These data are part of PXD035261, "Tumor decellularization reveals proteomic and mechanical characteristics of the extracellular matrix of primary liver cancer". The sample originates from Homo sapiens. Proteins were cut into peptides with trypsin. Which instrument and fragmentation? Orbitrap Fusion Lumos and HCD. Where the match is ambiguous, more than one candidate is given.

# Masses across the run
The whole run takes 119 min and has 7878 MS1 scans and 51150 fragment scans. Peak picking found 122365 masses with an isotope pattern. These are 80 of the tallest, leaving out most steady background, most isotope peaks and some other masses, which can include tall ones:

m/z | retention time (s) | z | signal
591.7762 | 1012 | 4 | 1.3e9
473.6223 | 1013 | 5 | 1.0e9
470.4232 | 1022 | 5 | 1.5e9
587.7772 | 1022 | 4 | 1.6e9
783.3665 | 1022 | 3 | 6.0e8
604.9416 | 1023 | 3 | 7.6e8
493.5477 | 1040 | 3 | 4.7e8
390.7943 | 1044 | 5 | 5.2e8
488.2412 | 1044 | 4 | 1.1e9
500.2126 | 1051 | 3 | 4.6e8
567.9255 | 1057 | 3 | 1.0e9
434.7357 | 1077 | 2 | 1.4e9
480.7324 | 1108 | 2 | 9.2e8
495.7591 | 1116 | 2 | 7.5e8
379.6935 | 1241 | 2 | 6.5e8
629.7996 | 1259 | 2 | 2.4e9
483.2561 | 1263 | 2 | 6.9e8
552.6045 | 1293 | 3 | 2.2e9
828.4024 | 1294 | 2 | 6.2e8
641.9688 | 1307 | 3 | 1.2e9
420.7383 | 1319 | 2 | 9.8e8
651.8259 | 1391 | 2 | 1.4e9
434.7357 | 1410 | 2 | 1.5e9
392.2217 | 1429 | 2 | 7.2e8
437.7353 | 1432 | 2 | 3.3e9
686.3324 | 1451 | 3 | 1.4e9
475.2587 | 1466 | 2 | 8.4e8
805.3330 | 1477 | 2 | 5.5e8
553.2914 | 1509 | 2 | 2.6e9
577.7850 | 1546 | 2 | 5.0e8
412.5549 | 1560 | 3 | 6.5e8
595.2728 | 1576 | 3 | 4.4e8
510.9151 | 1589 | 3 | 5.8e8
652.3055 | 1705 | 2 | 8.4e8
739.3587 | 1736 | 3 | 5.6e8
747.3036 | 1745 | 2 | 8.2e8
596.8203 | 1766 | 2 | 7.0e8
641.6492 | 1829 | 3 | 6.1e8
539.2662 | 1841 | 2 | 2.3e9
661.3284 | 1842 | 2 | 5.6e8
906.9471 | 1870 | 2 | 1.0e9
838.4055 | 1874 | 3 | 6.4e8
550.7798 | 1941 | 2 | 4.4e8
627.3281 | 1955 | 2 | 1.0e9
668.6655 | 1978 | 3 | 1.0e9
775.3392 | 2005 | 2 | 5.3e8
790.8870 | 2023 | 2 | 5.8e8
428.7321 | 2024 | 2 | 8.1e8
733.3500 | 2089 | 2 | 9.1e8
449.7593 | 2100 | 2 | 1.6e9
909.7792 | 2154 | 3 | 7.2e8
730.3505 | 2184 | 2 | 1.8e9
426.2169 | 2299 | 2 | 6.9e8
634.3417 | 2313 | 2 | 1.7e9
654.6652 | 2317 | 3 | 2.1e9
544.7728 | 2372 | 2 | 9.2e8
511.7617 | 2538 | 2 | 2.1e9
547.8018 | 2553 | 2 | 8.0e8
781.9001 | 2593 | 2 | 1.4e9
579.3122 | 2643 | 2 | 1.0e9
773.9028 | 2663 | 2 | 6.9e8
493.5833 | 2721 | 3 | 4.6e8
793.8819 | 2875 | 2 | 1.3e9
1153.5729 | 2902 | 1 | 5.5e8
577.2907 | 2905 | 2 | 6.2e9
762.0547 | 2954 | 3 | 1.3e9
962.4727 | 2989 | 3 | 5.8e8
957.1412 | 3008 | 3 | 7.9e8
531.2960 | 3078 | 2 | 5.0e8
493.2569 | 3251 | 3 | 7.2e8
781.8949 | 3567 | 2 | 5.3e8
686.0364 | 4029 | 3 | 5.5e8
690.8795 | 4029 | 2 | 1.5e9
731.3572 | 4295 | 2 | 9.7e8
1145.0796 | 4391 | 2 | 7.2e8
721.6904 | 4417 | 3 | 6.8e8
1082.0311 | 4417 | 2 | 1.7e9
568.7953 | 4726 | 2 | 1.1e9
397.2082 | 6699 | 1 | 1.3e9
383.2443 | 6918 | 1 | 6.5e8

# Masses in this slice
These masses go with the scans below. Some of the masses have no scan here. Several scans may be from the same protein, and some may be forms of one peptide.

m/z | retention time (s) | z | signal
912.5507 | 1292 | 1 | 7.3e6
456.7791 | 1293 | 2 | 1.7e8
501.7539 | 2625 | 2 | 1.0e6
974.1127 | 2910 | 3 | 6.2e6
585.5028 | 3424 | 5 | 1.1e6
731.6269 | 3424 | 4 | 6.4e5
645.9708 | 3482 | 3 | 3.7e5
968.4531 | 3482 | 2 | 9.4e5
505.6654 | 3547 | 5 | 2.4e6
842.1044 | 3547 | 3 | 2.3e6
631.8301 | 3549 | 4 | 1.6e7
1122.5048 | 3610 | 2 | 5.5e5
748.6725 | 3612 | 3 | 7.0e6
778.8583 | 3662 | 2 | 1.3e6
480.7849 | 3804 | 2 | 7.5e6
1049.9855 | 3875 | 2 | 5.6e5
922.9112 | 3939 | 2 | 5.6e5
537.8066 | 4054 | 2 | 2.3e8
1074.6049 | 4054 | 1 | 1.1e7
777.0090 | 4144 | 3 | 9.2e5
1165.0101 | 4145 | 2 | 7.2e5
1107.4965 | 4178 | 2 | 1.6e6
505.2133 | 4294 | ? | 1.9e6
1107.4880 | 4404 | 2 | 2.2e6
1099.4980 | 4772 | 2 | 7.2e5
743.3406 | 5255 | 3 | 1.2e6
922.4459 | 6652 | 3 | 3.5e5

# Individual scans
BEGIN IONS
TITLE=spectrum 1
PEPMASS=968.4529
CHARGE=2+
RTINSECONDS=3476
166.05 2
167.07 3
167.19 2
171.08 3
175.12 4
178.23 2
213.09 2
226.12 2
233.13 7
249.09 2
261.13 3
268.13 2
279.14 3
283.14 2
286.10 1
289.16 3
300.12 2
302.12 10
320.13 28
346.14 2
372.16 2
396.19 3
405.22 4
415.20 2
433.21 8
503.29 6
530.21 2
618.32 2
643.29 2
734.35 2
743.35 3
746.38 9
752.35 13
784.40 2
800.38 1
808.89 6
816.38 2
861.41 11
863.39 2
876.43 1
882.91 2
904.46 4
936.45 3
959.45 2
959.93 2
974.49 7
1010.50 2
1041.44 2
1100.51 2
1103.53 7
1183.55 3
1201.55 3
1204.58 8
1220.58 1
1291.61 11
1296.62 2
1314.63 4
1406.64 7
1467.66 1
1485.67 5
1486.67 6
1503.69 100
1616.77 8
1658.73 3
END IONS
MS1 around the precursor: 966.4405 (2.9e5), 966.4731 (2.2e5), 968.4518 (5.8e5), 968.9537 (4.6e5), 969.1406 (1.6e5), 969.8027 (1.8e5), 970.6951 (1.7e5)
Top hit: ATM[Oxidation]LPDSTEIDQDTINR
Posterior probability: 0.99
Not ruled out: none
Protein: Collagen alpha-2(VI) chain (COL6A2, P12110)
Assigned peaks:
175.12	y1
213.09	int(PD)
233.13	int(M[Oxidation]L-28)
249.09	int(TM[Oxidation])
261.13	int(M[Oxidation]L)
289.16	y2
300.12	int(PDS)
302.12	b3-18
320.13	b3
405.22	a4
415.20	b4-18
433.21	b4
503.29	y4
530.21	int(PDSTE)
618.32	y5
643.29	int(PDSTEI)
743.35	y13-18^2
746.38	y6
752.35	y13^2
800.38	y14-17^2
808.89	y14^2
861.41	y7
936.45	prec-64^2
959.45	prec-18^2
959.93	prec-17^2
974.49	y8
1103.53	y9
1204.58	y10
1291.61	y11
1406.64	y12
1485.67	y13-18
1486.67	y13-17
1503.69	y13
1616.77	y14

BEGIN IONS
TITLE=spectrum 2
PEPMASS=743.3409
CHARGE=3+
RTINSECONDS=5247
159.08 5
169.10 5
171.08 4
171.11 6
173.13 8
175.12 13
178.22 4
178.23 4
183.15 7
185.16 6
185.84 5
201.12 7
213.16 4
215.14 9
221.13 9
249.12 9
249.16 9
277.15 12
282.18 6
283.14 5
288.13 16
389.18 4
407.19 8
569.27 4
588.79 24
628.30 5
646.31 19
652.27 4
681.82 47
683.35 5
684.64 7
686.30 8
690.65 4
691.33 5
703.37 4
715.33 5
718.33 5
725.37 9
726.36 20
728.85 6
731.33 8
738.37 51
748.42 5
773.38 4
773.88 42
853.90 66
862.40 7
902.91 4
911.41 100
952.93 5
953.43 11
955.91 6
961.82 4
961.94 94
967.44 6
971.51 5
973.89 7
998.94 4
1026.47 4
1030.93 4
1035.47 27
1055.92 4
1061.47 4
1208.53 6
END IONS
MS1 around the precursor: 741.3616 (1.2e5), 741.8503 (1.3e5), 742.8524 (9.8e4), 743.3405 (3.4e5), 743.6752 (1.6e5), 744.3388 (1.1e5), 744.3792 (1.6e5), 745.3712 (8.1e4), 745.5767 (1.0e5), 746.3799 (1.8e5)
Top hit: GTFTDC[Carbamidomethyl]ALAN[Deamidated]MTEQIRQDR
Posterior probability: 0.95
Not ruled out: none
Protein: Collagen alpha-2(VI) chain (COL6A2, P12110)
Assigned peaks:
159.08	b2
175.12	y1
221.13	int(TF-28)
249.12	int(TF)
288.13	b3-18
389.18	b4-18
407.19	b4
588.79	y9^2
646.31	y10^2
681.82	y11^2
690.65	y17^3
738.37	y12^2
773.88	y13^2
853.90	y14^2
911.41	y15^2
952.93	y16-18^2
953.43	y16-17^2
961.94	y16^2
1026.47	y17-18^2
1035.47	y17^2

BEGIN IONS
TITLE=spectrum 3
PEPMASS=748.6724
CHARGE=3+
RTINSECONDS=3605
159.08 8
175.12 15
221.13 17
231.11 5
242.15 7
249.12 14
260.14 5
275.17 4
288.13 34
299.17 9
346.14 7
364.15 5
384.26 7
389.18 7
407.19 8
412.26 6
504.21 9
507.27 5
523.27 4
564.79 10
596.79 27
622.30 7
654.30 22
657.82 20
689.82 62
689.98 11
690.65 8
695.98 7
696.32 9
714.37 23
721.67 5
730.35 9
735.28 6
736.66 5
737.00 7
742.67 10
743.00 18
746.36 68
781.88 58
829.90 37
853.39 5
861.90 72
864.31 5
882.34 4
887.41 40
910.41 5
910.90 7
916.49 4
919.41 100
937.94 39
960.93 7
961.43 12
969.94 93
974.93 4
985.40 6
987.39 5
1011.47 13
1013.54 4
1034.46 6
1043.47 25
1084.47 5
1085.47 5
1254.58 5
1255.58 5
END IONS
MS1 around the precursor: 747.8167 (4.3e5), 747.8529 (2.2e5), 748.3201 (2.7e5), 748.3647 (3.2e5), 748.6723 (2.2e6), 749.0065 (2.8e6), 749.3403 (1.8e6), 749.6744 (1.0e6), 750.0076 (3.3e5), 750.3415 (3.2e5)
Compared with scan 2, this peptide measures about 15.99 Da heavier. Recurring here: scan 2's b2, b4 and y1. Moved by the same mass, divided by the ion's charge: scan 2's y9^2 to 596.79, y10^2 to 654.30, y11^2 to 689.82, y12^2 to 746.36, y13^2 to 781.88.
Top hit: GTFTDC[Carbamidomethyl]ALAN[Deamidated]M[Oxidation]TEQIRQDR
Posterior probability: 0.98
Not ruled out: none
Protein: Collagen alpha-2(VI) chain (COL6A2, P12110)
Assigned peaks:
159.08	b2
175.12	y1
221.13	int(TF-28)
231.11	int(TF-18)
242.15	int(QI)
249.12	int(TF)
288.13	b3-18
346.14	int(FTD-18)
364.15	int(FTD)
389.18	b4-18
407.19	b4
504.21	b5-18
523.27	y8^2
564.79	y9-64^2
596.79	y9^2
622.30	y10-64^2
654.30	y10^2
657.82	y11-64^2
689.82	y11^2
695.98	y17^3
696.32	y17^3+i
714.37	y12-64^2
735.28	b7-18
742.67	prec-18^3
743.00	prec-17^3
746.36	y12^2
781.88	y13^2
829.90	y14-64^2
853.39	y14-17^2
861.90	y14^2
887.41	y15-64^2
910.41	y15-18^2
910.90	y15-17^2
919.41	y15^2
937.94	y16-64^2
960.93	y16-18^2
961.43	y16-17^2
969.94	y16^2
1011.47	y17-64^2
1034.46	y17-18^2
1043.47	y17^2
1085.47	y18-17^2

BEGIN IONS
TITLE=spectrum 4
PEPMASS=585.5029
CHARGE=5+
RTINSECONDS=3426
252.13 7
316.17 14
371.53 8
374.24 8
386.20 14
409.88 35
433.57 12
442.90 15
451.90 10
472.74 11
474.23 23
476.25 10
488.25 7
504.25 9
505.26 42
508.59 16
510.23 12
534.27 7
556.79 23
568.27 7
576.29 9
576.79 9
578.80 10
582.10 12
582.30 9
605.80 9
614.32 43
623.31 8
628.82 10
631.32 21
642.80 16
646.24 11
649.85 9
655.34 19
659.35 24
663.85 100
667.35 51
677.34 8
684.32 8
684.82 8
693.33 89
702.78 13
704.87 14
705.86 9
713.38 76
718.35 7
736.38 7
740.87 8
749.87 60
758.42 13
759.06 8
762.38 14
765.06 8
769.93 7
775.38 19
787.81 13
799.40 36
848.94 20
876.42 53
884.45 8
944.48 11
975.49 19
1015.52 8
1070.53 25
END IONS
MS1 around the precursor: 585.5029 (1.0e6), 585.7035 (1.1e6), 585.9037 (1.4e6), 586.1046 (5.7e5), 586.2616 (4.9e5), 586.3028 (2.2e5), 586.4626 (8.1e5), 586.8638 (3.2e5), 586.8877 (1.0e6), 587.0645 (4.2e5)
Top hit: QDRSKGTVHFAVVITDGHVTGSPC[Carbamidomethyl]GGIK
Posterior probability: 0.99
Not ruled out: none
Protein: Collagen alpha-2(VI) chain (COL6A2, P12110)
Assigned peaks:
316.17	y6^2
374.24	y4
386.20	b10^3
409.88	b11^3
442.90	b12^3
488.25	y10^2
505.26	b9^2
534.27	y5
578.80	b10^2
582.10	prec-17^5
582.30	prec-17^5+i
605.80	b11-17^2
614.32	b11^2
631.32	y6
642.80	y13^2
655.34	b12-17^2
663.85	b12^2
684.32	y14-18^2
684.82	y14-18^2+i
693.33	y14^2
704.87	b13-17^2
713.38	b13^2
718.35	y7
740.87	y15-18^2
749.87	y15^2
765.06	b22^3
769.93	b14^2
775.38	y8
799.40	y16^2
848.94	y17^2
876.42	y9
884.45	y18^2
975.49	y10

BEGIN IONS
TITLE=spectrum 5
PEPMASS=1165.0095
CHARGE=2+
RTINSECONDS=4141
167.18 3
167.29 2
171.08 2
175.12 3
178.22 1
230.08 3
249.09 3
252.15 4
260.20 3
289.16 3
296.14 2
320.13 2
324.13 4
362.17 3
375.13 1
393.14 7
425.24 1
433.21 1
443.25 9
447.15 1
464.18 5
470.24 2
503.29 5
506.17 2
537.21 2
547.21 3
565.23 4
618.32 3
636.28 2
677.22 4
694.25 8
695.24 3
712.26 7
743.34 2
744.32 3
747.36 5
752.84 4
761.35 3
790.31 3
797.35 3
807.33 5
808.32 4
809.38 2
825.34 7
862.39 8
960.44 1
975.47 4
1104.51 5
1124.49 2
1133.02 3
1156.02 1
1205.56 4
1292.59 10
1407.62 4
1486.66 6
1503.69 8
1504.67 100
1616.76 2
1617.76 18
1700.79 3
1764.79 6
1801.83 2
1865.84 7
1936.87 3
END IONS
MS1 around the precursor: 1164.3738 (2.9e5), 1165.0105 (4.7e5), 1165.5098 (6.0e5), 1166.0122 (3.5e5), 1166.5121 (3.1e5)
Compared with scan 1, the neutral mass is about 393.11 Da heavier. Shared peaks include that scan's y1, y2, y4 and y5.
Top hit: NDYATM[Oxidation]LPDSTEIDQ[Deamidated]DTINR
Posterior probability: 0.99
Not ruled out: none
Protein: Collagen alpha-2(VI) chain (COL6A2, P12110)
Assigned peaks:
175.12	y1
230.08	b2
249.09	int(TM[Oxidation])
289.16	y2
320.13	int(ATM[Oxidation])
362.17	int(TM[Oxidation]L)
375.13	b3-18
393.14	b3
433.21	int(ATM[Oxidation]L)
447.15	b4-17
464.18	b4
503.29	y4
547.21	b5-18
565.23	b5
618.32	y5
694.25	b6-18
695.24	b6-17
712.26	b6
744.32	y13-17^2
747.36	y6
752.84	y13^2
761.35	b7-64
797.35	a7
807.33	b7-18
808.32	b7-17
809.38	y14^2
825.34	b7
862.39	y7
975.47	y8
1104.51	y9
1133.02	prec-64^2
1205.56	y10
1292.59	y11
1407.62	y12
1486.66	y13-18
1504.67	y13
1617.76	y14
1700.79	y15-64
1764.79	y15
1801.83	y16-64
1865.84	y16
1936.87	y17

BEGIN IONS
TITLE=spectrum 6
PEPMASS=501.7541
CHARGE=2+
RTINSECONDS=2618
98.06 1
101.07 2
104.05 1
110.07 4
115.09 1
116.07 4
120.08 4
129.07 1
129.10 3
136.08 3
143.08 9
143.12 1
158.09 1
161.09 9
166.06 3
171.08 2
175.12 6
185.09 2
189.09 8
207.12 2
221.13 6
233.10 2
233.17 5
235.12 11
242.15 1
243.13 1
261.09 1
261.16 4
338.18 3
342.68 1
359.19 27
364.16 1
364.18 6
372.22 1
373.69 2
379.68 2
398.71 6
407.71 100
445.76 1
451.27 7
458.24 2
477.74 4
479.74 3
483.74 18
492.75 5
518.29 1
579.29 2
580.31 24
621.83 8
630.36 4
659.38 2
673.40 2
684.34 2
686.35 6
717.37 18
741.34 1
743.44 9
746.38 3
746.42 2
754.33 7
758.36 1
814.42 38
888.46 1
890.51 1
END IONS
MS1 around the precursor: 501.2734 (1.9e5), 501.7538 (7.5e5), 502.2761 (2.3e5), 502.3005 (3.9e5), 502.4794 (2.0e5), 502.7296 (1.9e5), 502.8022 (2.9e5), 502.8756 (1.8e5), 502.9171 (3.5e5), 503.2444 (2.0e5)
Top hit: STPHELYR
Posterior probability: 0.99
Not ruled out: none
Protein: Collagen alpha-2(VI) chain (COL6A2, P12110)
Assigned peaks:
110.07	H immonium
136.08	Y immonium
158.09	y1-17
161.09	a2
171.08	b2-18
175.12	y1
189.09	b2
207.12	int(PH-28)
235.12	int(PH)
243.13	int(EL)
338.18	y2
359.19	y5^2
364.16	int(PHE)
398.71	y6-18^2
407.71	y6^2
451.27	y3
458.24	y7^2
492.75	prec-18^2
580.31	y4
717.37	y5
814.42	y6

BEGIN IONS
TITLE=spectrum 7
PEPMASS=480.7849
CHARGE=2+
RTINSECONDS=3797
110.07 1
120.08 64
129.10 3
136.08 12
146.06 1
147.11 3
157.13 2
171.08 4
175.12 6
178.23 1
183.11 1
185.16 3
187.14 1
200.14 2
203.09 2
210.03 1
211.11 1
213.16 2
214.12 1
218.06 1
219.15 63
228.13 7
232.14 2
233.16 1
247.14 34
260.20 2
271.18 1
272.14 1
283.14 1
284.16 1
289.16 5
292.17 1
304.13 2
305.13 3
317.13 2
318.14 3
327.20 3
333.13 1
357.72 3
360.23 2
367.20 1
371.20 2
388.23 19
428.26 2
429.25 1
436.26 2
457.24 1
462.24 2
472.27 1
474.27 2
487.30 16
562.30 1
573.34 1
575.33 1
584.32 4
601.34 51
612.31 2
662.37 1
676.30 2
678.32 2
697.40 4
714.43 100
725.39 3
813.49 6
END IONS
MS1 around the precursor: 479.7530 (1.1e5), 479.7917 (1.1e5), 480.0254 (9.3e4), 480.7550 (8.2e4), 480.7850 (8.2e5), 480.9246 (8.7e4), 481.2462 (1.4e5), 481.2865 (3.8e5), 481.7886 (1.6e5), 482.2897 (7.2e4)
Top hit: FVINVVNR
Posterior probability: 0.99
Not ruled out: none
Protein: Collagen alpha-2(VI) chain (COL6A2, P12110)
Assigned peaks:
120.08	F immonium
175.12	y1
185.16	int(VI-28)
200.14	int(IN-28)
213.16	int(VI)
214.12	int(NV)
219.15	a2
228.13	int(IN)
247.14	b2
272.14	y2-17
289.16	y2
327.20	int(VIN)
357.72	y6^2
360.23	b3
371.20	y3-17
388.23	y3
457.24	b4-17
472.27	prec-17^2
474.27	b4
487.30	y4
573.34	b5
584.32	y5-17
601.34	y5
697.40	y6-17
714.43	y6
813.49	y7

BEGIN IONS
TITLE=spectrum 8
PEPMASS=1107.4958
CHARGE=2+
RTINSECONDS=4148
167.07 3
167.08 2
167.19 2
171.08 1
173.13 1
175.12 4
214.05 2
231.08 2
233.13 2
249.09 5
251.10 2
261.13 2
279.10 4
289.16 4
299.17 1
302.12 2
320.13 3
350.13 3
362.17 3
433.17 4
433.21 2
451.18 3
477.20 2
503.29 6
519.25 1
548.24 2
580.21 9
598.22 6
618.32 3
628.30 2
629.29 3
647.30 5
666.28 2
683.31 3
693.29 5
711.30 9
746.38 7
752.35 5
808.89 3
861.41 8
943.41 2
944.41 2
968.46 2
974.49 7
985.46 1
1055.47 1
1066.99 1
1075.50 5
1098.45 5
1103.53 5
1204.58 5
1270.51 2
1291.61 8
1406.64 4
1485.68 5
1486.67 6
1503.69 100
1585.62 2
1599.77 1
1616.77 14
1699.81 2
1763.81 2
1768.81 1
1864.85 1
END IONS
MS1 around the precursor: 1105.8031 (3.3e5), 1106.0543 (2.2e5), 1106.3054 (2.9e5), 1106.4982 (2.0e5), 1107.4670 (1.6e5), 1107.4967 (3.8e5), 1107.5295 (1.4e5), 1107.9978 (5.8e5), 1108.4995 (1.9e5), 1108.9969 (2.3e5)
Compared with scan 1, this peptide measures about 278.09 Da heavier. Recurring here: that scan's y9, y10, y11, y12, y13, y13^2, y14 and y14^2. Shifted by that mass: that scan's b3 to 598.22 (b5 here), b4 to 711.30 (b6 here).
Top hit: DYATM[Oxidation]LPDSTEIDQDTINR
Posterior probability: 0.99
Not ruled out: none
Protein: Collagen alpha-2(VI) chain (COL6A2, P12110)
Assigned peaks:
175.12	y1
231.08	int(TM[Oxidation]-18)
233.13	int(M[Oxidation]L-28)
249.09	int(TM[Oxidation])
251.10	a2
261.13	int(M[Oxidation]L)
279.10	b2
289.16	y2
302.12	int(ATM[Oxidation]-18)
320.13	int(ATM[Oxidation])
350.13	b3
362.17	int(TM[Oxidation]L)
433.17	b4-18
433.21	int(ATM[Oxidation]L)
451.18	b4
503.29	y4
580.21	b5-18
598.22	b5
618.32	y5
647.30	b6-64
683.31	a6
693.29	b6-18
711.30	b6
746.38	y6
752.35	y13^2
808.89	y14^2
861.41	y7
968.46	y17^2
974.49	y8
1075.50	prec-64^2
1103.53	y9
1204.58	y10
1291.61	y11
1406.64	y12
1485.68	y13-18
1486.67	y13-17
1503.69	y13
1616.77	y14
1699.81	y15-64
1763.81	y15
1864.85	y16

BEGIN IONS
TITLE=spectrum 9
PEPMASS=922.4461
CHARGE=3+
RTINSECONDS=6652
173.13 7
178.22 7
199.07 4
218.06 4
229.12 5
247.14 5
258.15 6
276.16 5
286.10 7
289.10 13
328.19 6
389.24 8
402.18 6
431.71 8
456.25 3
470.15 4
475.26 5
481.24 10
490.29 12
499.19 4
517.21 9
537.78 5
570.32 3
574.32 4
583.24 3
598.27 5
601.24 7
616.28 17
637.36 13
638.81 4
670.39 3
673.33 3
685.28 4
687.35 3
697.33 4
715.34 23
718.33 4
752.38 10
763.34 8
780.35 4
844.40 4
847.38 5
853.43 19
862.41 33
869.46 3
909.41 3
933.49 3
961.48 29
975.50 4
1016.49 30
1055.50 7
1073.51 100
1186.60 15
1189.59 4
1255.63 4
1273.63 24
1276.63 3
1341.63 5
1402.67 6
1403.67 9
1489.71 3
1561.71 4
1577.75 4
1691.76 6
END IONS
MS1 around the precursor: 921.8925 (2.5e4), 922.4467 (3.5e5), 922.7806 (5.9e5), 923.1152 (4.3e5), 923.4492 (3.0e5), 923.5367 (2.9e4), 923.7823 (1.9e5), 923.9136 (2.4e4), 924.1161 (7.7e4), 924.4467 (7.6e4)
Top hit: C[Carbamidomethyl]GALDVVFVIDSSESIGYTN[Deamidated]FTLEK
Posterior probability: 0.99
Not ruled out: none
Protein: Collagen alpha-2(VI) chain (COL6A2, P12110)
Assigned peaks:
218.06	b2
229.12	int(LD)
247.14	int(VF)
258.15	y2-18
276.16	y2
289.10	b3
328.19	int(LDV)
389.24	y3
402.18	b4
475.26	int(FVID)
490.29	y4
499.19	b5-18
517.21	b5
598.27	b6-18
616.28	b6
637.36	y5
687.35	a7
697.33	b7-18
715.34	b7
752.38	y6
780.35	y14-17^2
844.40	b8-18
853.43	y7
862.41	b8
961.48	b9
1016.49	y8
1055.50	y9-18
1073.51	y9
1186.60	y10
1189.59	b11
1255.63	y11-18
1273.63	y11
1276.63	b12
1402.67	y12
1403.67	y12+i
1489.71	y13
1561.71	b15-18
1691.76	y15

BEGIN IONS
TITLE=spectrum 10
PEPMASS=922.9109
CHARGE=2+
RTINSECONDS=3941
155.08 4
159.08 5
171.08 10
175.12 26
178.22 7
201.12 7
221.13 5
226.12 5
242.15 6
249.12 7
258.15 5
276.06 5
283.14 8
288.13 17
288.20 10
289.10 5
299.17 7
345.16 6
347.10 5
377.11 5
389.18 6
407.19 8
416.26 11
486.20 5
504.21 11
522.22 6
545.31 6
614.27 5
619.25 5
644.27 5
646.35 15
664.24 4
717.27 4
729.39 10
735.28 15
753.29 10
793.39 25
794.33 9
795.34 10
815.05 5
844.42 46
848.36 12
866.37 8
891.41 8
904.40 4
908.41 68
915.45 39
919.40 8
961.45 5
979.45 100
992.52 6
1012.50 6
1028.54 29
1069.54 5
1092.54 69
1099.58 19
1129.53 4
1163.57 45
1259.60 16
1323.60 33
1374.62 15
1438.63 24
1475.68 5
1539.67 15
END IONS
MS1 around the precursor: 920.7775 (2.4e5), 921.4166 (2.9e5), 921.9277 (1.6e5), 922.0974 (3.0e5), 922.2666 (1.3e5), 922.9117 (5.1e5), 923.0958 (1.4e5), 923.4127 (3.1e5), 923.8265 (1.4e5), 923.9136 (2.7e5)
Compared with scan 3, the neutral mass is about 399.19 Da lighter. Shared peaks include that scan's b2, b4 and y1.
Top hit: GTFTDC[Carbamidomethyl]ALAN[Deamidated]M[Oxidation]TEQIR
Posterior probability: 0.99
Not ruled out: none
Protein: Collagen alpha-2(VI) chain (COL6A2, P12110)
Assigned peaks:
159.08	b2
175.12	y1
221.13	int(TF-28)
242.15	int(QI)
249.12	int(TF)
276.06	int(DC[Carbamidomethyl])
288.13	b3-18
288.20	y2
345.16	int(C[Carbamidomethyl]AL)
347.10	int(DC[Carbamidomethyl]A)
377.11	int(TDC[Carbamidomethyl])
389.18	b4-18
407.19	b4
416.26	y3
504.21	b5-18
522.22	b5
545.31	y4
646.35	y5
664.24	b6-18
729.39	y6-64
735.28	b7-18
753.29	b7
793.39	y6
844.42	y7-64
848.36	b8-18
866.37	b8
908.41	y7
915.45	y8-64
919.40	b9-18
961.45	y8-18
979.45	y8
1028.54	y9-64
1092.54	y9
1099.58	y10-64
1163.57	y10
1259.60	y11-64
1323.60	y11
1374.62	y12-64
1438.63	y12
1475.68	y13-64
1539.67	y13

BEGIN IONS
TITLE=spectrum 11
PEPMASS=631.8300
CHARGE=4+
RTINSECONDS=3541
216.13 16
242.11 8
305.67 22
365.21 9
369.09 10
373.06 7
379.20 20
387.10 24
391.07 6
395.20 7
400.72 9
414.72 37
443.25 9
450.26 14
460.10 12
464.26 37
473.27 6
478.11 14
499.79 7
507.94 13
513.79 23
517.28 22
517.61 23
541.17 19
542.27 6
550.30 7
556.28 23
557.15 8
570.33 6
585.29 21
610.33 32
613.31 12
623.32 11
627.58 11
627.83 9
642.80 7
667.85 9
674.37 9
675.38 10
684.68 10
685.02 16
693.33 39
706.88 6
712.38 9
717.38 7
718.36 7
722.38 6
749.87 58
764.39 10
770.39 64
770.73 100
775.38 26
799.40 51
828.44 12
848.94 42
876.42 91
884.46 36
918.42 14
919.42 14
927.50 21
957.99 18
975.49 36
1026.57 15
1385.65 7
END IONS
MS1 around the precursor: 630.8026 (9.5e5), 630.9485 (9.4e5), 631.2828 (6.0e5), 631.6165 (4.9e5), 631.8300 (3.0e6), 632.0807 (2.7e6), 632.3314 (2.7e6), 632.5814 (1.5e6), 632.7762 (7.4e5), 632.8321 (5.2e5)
Relative to scan 4, this peptide measures about 399.19 Da lighter. Recurring here: scan 4's y9, y10, y13^2, y14^2, y15^2, y16^2, y17^2 and y18^2. Moved by the same mass, divided by the ion's charge: scan 4's b9^2 to 305.67 (b6^2 here), b10^2 to 379.20 (b7^2 here), b11^2 to 414.72 (b8^2 here), b12^2 to 464.26 (b9^2 here), b13^2 to 513.79 (b10^2 here).
Top hit: SKGTVHFAVVITDGHVTGSPC[Carbamidomethyl]GGIK
Posterior probability: 0.99
Not ruled out: none
Protein: Collagen alpha-2(VI) chain (COL6A2, P12110)
Assigned peaks:
216.13	b2
242.11	int(GSP)
305.67	b6^2
379.20	b7^2
395.20	int(GTVH)
414.72	b8^2
464.26	b9^2
473.27	b5
513.79	b10^2
517.28	b15^3
517.61	b15^3+i
550.30	b16^3
570.33	b11^2
585.29	y12^2
610.33	b6
627.58	prec-17^4
627.83	prec-17^4+i
642.80	y13^2
684.68	y20^3
685.02	y20^3+i
693.33	y14^2
706.88	b14^2
718.36	y7
749.87	y15^2
770.39	y23^3
770.73	y23^3+i
775.38	y8
799.40	y16^2
828.44	b8
848.94	y17^2
876.42	y9
884.46	y18^2
927.50	b9
957.99	y19^2
975.49	y10
1026.57	b10
1385.65	y14

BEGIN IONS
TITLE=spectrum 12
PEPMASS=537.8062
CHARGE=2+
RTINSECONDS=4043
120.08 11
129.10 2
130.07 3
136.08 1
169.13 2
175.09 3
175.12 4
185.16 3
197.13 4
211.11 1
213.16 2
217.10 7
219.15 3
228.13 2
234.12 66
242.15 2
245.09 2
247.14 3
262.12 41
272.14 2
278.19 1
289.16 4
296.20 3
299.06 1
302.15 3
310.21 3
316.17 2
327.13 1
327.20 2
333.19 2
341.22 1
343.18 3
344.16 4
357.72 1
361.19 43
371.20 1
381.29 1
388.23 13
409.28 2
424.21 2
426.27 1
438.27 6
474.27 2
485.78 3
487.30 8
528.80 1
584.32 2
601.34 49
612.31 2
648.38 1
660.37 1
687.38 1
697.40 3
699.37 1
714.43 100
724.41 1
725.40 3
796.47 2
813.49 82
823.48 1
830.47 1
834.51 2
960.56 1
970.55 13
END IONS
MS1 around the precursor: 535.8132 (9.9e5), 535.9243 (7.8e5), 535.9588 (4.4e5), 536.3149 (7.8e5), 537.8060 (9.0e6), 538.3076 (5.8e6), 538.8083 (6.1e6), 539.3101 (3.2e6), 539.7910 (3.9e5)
Against scan 7, this peptide measures about 114.04 Da heavier. The peaks in common include that scan's y1, y2, y3, y4, y5, y6, y6^2 and y7. Shifted by that mass: scan 7's b2 to 361.19 (b3 here), b3 to 474.27 (b4 here), b5 to 687.38 (b6 here).
Top hit: NFVINVVNR
Posterior probability: 0.99
Not ruled out: none
Protein: Collagen alpha-2(VI) chain (COL6A2, P12110)
Assigned peaks:
120.08	F immonium
175.12	y1
185.16	int(VI-28)
213.16	int(VI)
219.15	int(FV-28)
228.13	int(IN)
234.12	a2
245.09	b2-17
247.14	int(FV)
262.12	b2
272.14	y2-17
289.16	y2
327.20	int(VIN)
333.19	a3
343.18	b3-18
344.16	b3-17
357.72	y6^2
361.19	b3
371.20	y3-17
388.23	y3
426.27	int(VINV)
474.27	b4
487.30	y4
528.80	prec-18^2
584.32	y5-17
601.34	y5
687.38	b6
697.40	y6-17
714.43	y6
796.47	y7-17
813.49	y7
960.56	y8

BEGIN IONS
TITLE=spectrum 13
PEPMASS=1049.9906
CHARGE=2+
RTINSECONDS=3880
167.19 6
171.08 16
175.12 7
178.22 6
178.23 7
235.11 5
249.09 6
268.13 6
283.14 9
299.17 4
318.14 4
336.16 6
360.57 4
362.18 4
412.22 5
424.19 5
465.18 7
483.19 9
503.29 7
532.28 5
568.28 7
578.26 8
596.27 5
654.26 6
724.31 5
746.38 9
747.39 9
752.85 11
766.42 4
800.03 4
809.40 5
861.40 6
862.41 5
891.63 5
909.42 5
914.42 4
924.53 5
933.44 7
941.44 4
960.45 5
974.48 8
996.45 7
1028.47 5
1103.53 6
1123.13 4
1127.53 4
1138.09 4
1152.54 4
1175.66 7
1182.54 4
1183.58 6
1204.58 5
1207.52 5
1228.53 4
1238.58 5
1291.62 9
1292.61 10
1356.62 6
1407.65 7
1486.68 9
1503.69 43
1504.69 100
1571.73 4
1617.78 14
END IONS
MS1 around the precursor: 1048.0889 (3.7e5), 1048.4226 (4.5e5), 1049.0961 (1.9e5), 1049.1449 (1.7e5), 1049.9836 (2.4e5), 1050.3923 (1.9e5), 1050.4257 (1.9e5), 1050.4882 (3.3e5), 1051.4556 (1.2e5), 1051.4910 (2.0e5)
Compared with scan 8, this peptide measures about 115.01 Da lighter. The peaks in common include scan 8's y4, y6, y7, y8, y9, y10, y11 and y13.
Top hit: YATM[Oxidation]LPDSTEIDQDTINR
Posterior probability: 0.90
Not ruled out: none
Protein: Collagen alpha-2(VI) chain (COL6A2, P12110)
Assigned peaks:
175.12	y1
235.11	b2
318.14	b3-18
336.16	b3
362.18	int(TM[Oxidation]L)
465.18	b4-18
483.19	b4
503.29	y4
532.28	b5-64
568.28	a5
578.26	b5-18
596.27	b5
746.38	y6
861.40	y7
974.48	y8
1103.53	y9
1204.58	y10
1238.58	b11
1291.62	y11
1486.68	y13-17
1503.69	y13

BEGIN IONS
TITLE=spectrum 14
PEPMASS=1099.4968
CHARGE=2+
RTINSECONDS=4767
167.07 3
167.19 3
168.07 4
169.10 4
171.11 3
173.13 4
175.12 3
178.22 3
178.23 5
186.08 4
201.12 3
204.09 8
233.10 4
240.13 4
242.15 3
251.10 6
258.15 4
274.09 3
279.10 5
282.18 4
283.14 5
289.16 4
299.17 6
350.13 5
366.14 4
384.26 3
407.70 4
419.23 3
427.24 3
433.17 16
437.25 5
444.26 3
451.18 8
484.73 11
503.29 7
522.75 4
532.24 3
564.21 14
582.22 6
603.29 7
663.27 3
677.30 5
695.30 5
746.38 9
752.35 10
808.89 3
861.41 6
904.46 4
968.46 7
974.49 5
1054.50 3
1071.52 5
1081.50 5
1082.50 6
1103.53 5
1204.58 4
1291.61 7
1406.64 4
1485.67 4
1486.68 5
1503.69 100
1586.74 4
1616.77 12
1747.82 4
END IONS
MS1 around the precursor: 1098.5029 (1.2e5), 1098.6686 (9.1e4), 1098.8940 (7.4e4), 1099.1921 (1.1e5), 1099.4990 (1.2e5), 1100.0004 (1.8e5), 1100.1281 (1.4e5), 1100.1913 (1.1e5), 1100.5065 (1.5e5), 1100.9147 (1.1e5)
Against scan 8, the neutral mass is about 16.00 Da lighter. Shared peaks include scan 8's y9, y10, y11, y12, y13, y13^2, y14 and y14^2. Shifted by that mass: scan 8's b5 to 582.22, b6 to 695.30, y15 to 1747.82.
Top hit: DYATMLPDSTEIDQDTINR
Posterior probability: 0.99
Not ruled out: none
Protein: Collagen alpha-2(VI) chain (COL6A2, P12110)
Assigned peaks:
175.12	y1
233.10	int(TM)
251.10	a2
279.10	b2
289.16	y2
350.13	b3
433.17	b4-18
451.18	b4
503.29	y4
564.21	b5-18
582.22	b5
677.30	b6-18
695.30	b6
746.38	y6
752.35	y13^2
808.89	y14^2
861.41	y7
974.49	y8
1103.53	y9
1204.58	y10
1291.61	y11
1406.64	y12
1485.67	y13-18
1486.68	y13-17
1503.69	y13
1616.77	y14
1747.82	y15

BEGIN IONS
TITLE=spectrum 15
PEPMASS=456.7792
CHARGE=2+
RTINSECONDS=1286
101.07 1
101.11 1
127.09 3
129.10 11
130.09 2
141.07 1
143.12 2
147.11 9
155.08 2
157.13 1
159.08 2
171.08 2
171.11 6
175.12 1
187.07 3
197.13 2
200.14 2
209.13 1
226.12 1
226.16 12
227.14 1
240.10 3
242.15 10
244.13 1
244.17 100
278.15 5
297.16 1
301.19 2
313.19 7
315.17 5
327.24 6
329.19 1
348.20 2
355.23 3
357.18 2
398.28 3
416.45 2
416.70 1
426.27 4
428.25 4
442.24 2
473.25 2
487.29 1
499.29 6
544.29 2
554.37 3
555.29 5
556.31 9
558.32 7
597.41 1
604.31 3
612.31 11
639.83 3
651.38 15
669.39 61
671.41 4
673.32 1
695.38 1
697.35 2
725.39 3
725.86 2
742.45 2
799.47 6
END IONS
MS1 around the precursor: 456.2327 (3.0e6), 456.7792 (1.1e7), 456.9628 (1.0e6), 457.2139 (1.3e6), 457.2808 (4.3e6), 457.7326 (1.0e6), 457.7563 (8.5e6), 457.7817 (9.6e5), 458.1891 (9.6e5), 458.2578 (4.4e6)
Top hit: LGAIAKDPK
Posterior probability: 0.99
Not ruled out: none
Protein: Collagen alpha-2(VI) chain (COL6A2, P12110)
Assigned peaks:
101.11	K immonium
129.10	y1-18
130.09	y1-17
143.12	a2
147.11	y1
171.11	b2
200.14	int(AK)
226.16	y2-18
227.14	y2-17
242.15	b3
244.13	int(KD)
244.17	y2
313.19	int(GAIA)
315.17	int(AKD)
327.24	a4
355.23	b4
398.28	a5
426.27	b5
428.25	int(IAKD)
487.29	y4
554.37	b6
558.32	y5
651.38	b7-18
669.39	b7
671.41	y6
742.45	y7
799.47	y8

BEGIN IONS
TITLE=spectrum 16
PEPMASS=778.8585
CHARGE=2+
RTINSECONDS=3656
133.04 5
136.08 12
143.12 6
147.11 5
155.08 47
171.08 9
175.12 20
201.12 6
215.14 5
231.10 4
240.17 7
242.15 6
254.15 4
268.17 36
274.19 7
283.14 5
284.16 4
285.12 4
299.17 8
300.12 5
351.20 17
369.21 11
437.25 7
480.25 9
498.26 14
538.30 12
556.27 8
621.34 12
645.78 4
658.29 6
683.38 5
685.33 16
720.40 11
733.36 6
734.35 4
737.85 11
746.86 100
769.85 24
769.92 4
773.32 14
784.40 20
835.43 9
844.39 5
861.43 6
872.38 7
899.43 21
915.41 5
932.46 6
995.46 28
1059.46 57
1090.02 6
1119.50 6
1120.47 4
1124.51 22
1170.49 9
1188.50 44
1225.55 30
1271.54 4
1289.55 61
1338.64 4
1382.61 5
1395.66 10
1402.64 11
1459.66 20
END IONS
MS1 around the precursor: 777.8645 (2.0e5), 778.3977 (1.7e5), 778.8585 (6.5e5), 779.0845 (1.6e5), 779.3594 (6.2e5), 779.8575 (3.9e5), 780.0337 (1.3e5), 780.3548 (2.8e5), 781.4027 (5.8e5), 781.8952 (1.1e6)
Top hit: PGLTEC[Carbamidomethyl]DVM[Oxidation]TYVR
Posterior probability: 0.99
Not ruled out: none
Protein: Collagen alpha-2(VI) chain (COL6A2, P12110)
Assigned peaks:
133.04	C(cam) immonium
136.08	Y immonium
155.08	b2
175.12	y1
215.14	int(LT)
231.10	int(TE)
240.17	a3
268.17	b3
274.19	y2
351.20	b4-18
369.21	b4
437.25	y3
480.25	b5-18
498.26	b5
538.30	y4
621.34	y5-64
658.29	b6
685.33	y5
720.40	y6-64
746.86	prec-64^2
769.85	prec-18^2
773.32	b7
784.40	y6
835.43	y7-64
844.39	a8
872.38	b8
899.43	y7
995.46	y8-64
1059.46	y8
1120.47	b10
1124.51	y9-64
1170.49	y9-18
1188.50	y9
1225.55	y10-64
1271.54	y10-18
1289.55	y10
1338.64	y11-64
1382.61	b12
1395.66	y12-64
1402.64	y11
1459.66	y12

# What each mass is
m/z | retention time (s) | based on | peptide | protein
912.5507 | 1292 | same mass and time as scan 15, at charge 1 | LGAIAKDPK | COL6A2
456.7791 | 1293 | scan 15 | LGAIAKDPK | COL6A2
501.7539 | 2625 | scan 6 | STPHELYR | COL6A2
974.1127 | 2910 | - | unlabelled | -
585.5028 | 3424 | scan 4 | QDRSKGTVHFAVVITDGHVTGSPC[Carbamidomethyl]GGIK | COL6A2
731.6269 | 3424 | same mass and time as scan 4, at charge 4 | QDRSKGTVHFAVVITDGHVTGSPC[Carbamidomethyl]GGIK | COL6A2
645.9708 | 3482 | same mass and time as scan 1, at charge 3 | ATM[Oxidation]LPDSTEIDQDTINR | COL6A2
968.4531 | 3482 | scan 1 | ATM[Oxidation]LPDSTEIDQDTINR | COL6A2
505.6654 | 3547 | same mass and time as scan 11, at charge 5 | SKGTVHFAVVITDGHVTGSPC[Carbamidomethyl]GGIK | COL6A2
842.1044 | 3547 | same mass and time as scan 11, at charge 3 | SKGTVHFAVVITDGHVTGSPC[Carbamidomethyl]GGIK | COL6A2
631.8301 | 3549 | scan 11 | SKGTVHFAVVITDGHVTGSPC[Carbamidomethyl]GGIK | COL6A2
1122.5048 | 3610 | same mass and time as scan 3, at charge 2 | GTFTDC[Carbamidomethyl]ALAN[Deamidated]M[Oxidation]TEQIRQDR | COL6A2
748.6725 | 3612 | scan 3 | GTFTDC[Carbamidomethyl]ALAN[Deamidated]M[Oxidation]TEQIRQDR | COL6A2
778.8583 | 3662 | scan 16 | PGLTEC[Carbamidomethyl]DVM[Oxidation]TYVR | COL6A2
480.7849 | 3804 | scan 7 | FVINVVNR | COL6A2
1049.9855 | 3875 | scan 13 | YATM[Oxidation]LPDSTEIDQDTINR | COL6A2
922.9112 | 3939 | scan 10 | GTFTDC[Carbamidomethyl]ALAN[Deamidated]M[Oxidation]TEQIR | COL6A2
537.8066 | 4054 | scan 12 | NFVINVVNR | COL6A2
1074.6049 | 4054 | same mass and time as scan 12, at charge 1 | NFVINVVNR | COL6A2
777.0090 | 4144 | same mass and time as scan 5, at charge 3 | NDYATM[Oxidation]LPDSTEIDQ[Deamidated]DTINR | COL6A2
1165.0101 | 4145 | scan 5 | NDYATM[Oxidation]LPDSTEIDQ[Deamidated]DTINR | COL6A2
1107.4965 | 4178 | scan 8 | DYATM[Oxidation]LPDSTEIDQDTINR | COL6A2
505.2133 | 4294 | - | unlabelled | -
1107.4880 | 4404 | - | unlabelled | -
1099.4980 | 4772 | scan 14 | DYATMLPDSTEIDQDTINR | COL6A2
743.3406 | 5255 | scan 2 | GTFTDC[Carbamidomethyl]ALAN[Deamidated]MTEQIRQDR | COL6A2
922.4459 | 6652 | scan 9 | C[Carbamidomethyl]GALDVVFVIDSSESIGYTN[Deamidated]FTLEK | COL6A2

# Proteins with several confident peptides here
- Scans 1, 2, 3, 4, 5, 6, 7, 8, 9, 10, 11, 12, 13, 14, 15 and 16: 14 peptides of Collagen alpha-2(VI) chain (COL6A2, P12110). These scans cover residues 131-174, 206-233, 587-599 and 611-653 of its 1019 residues.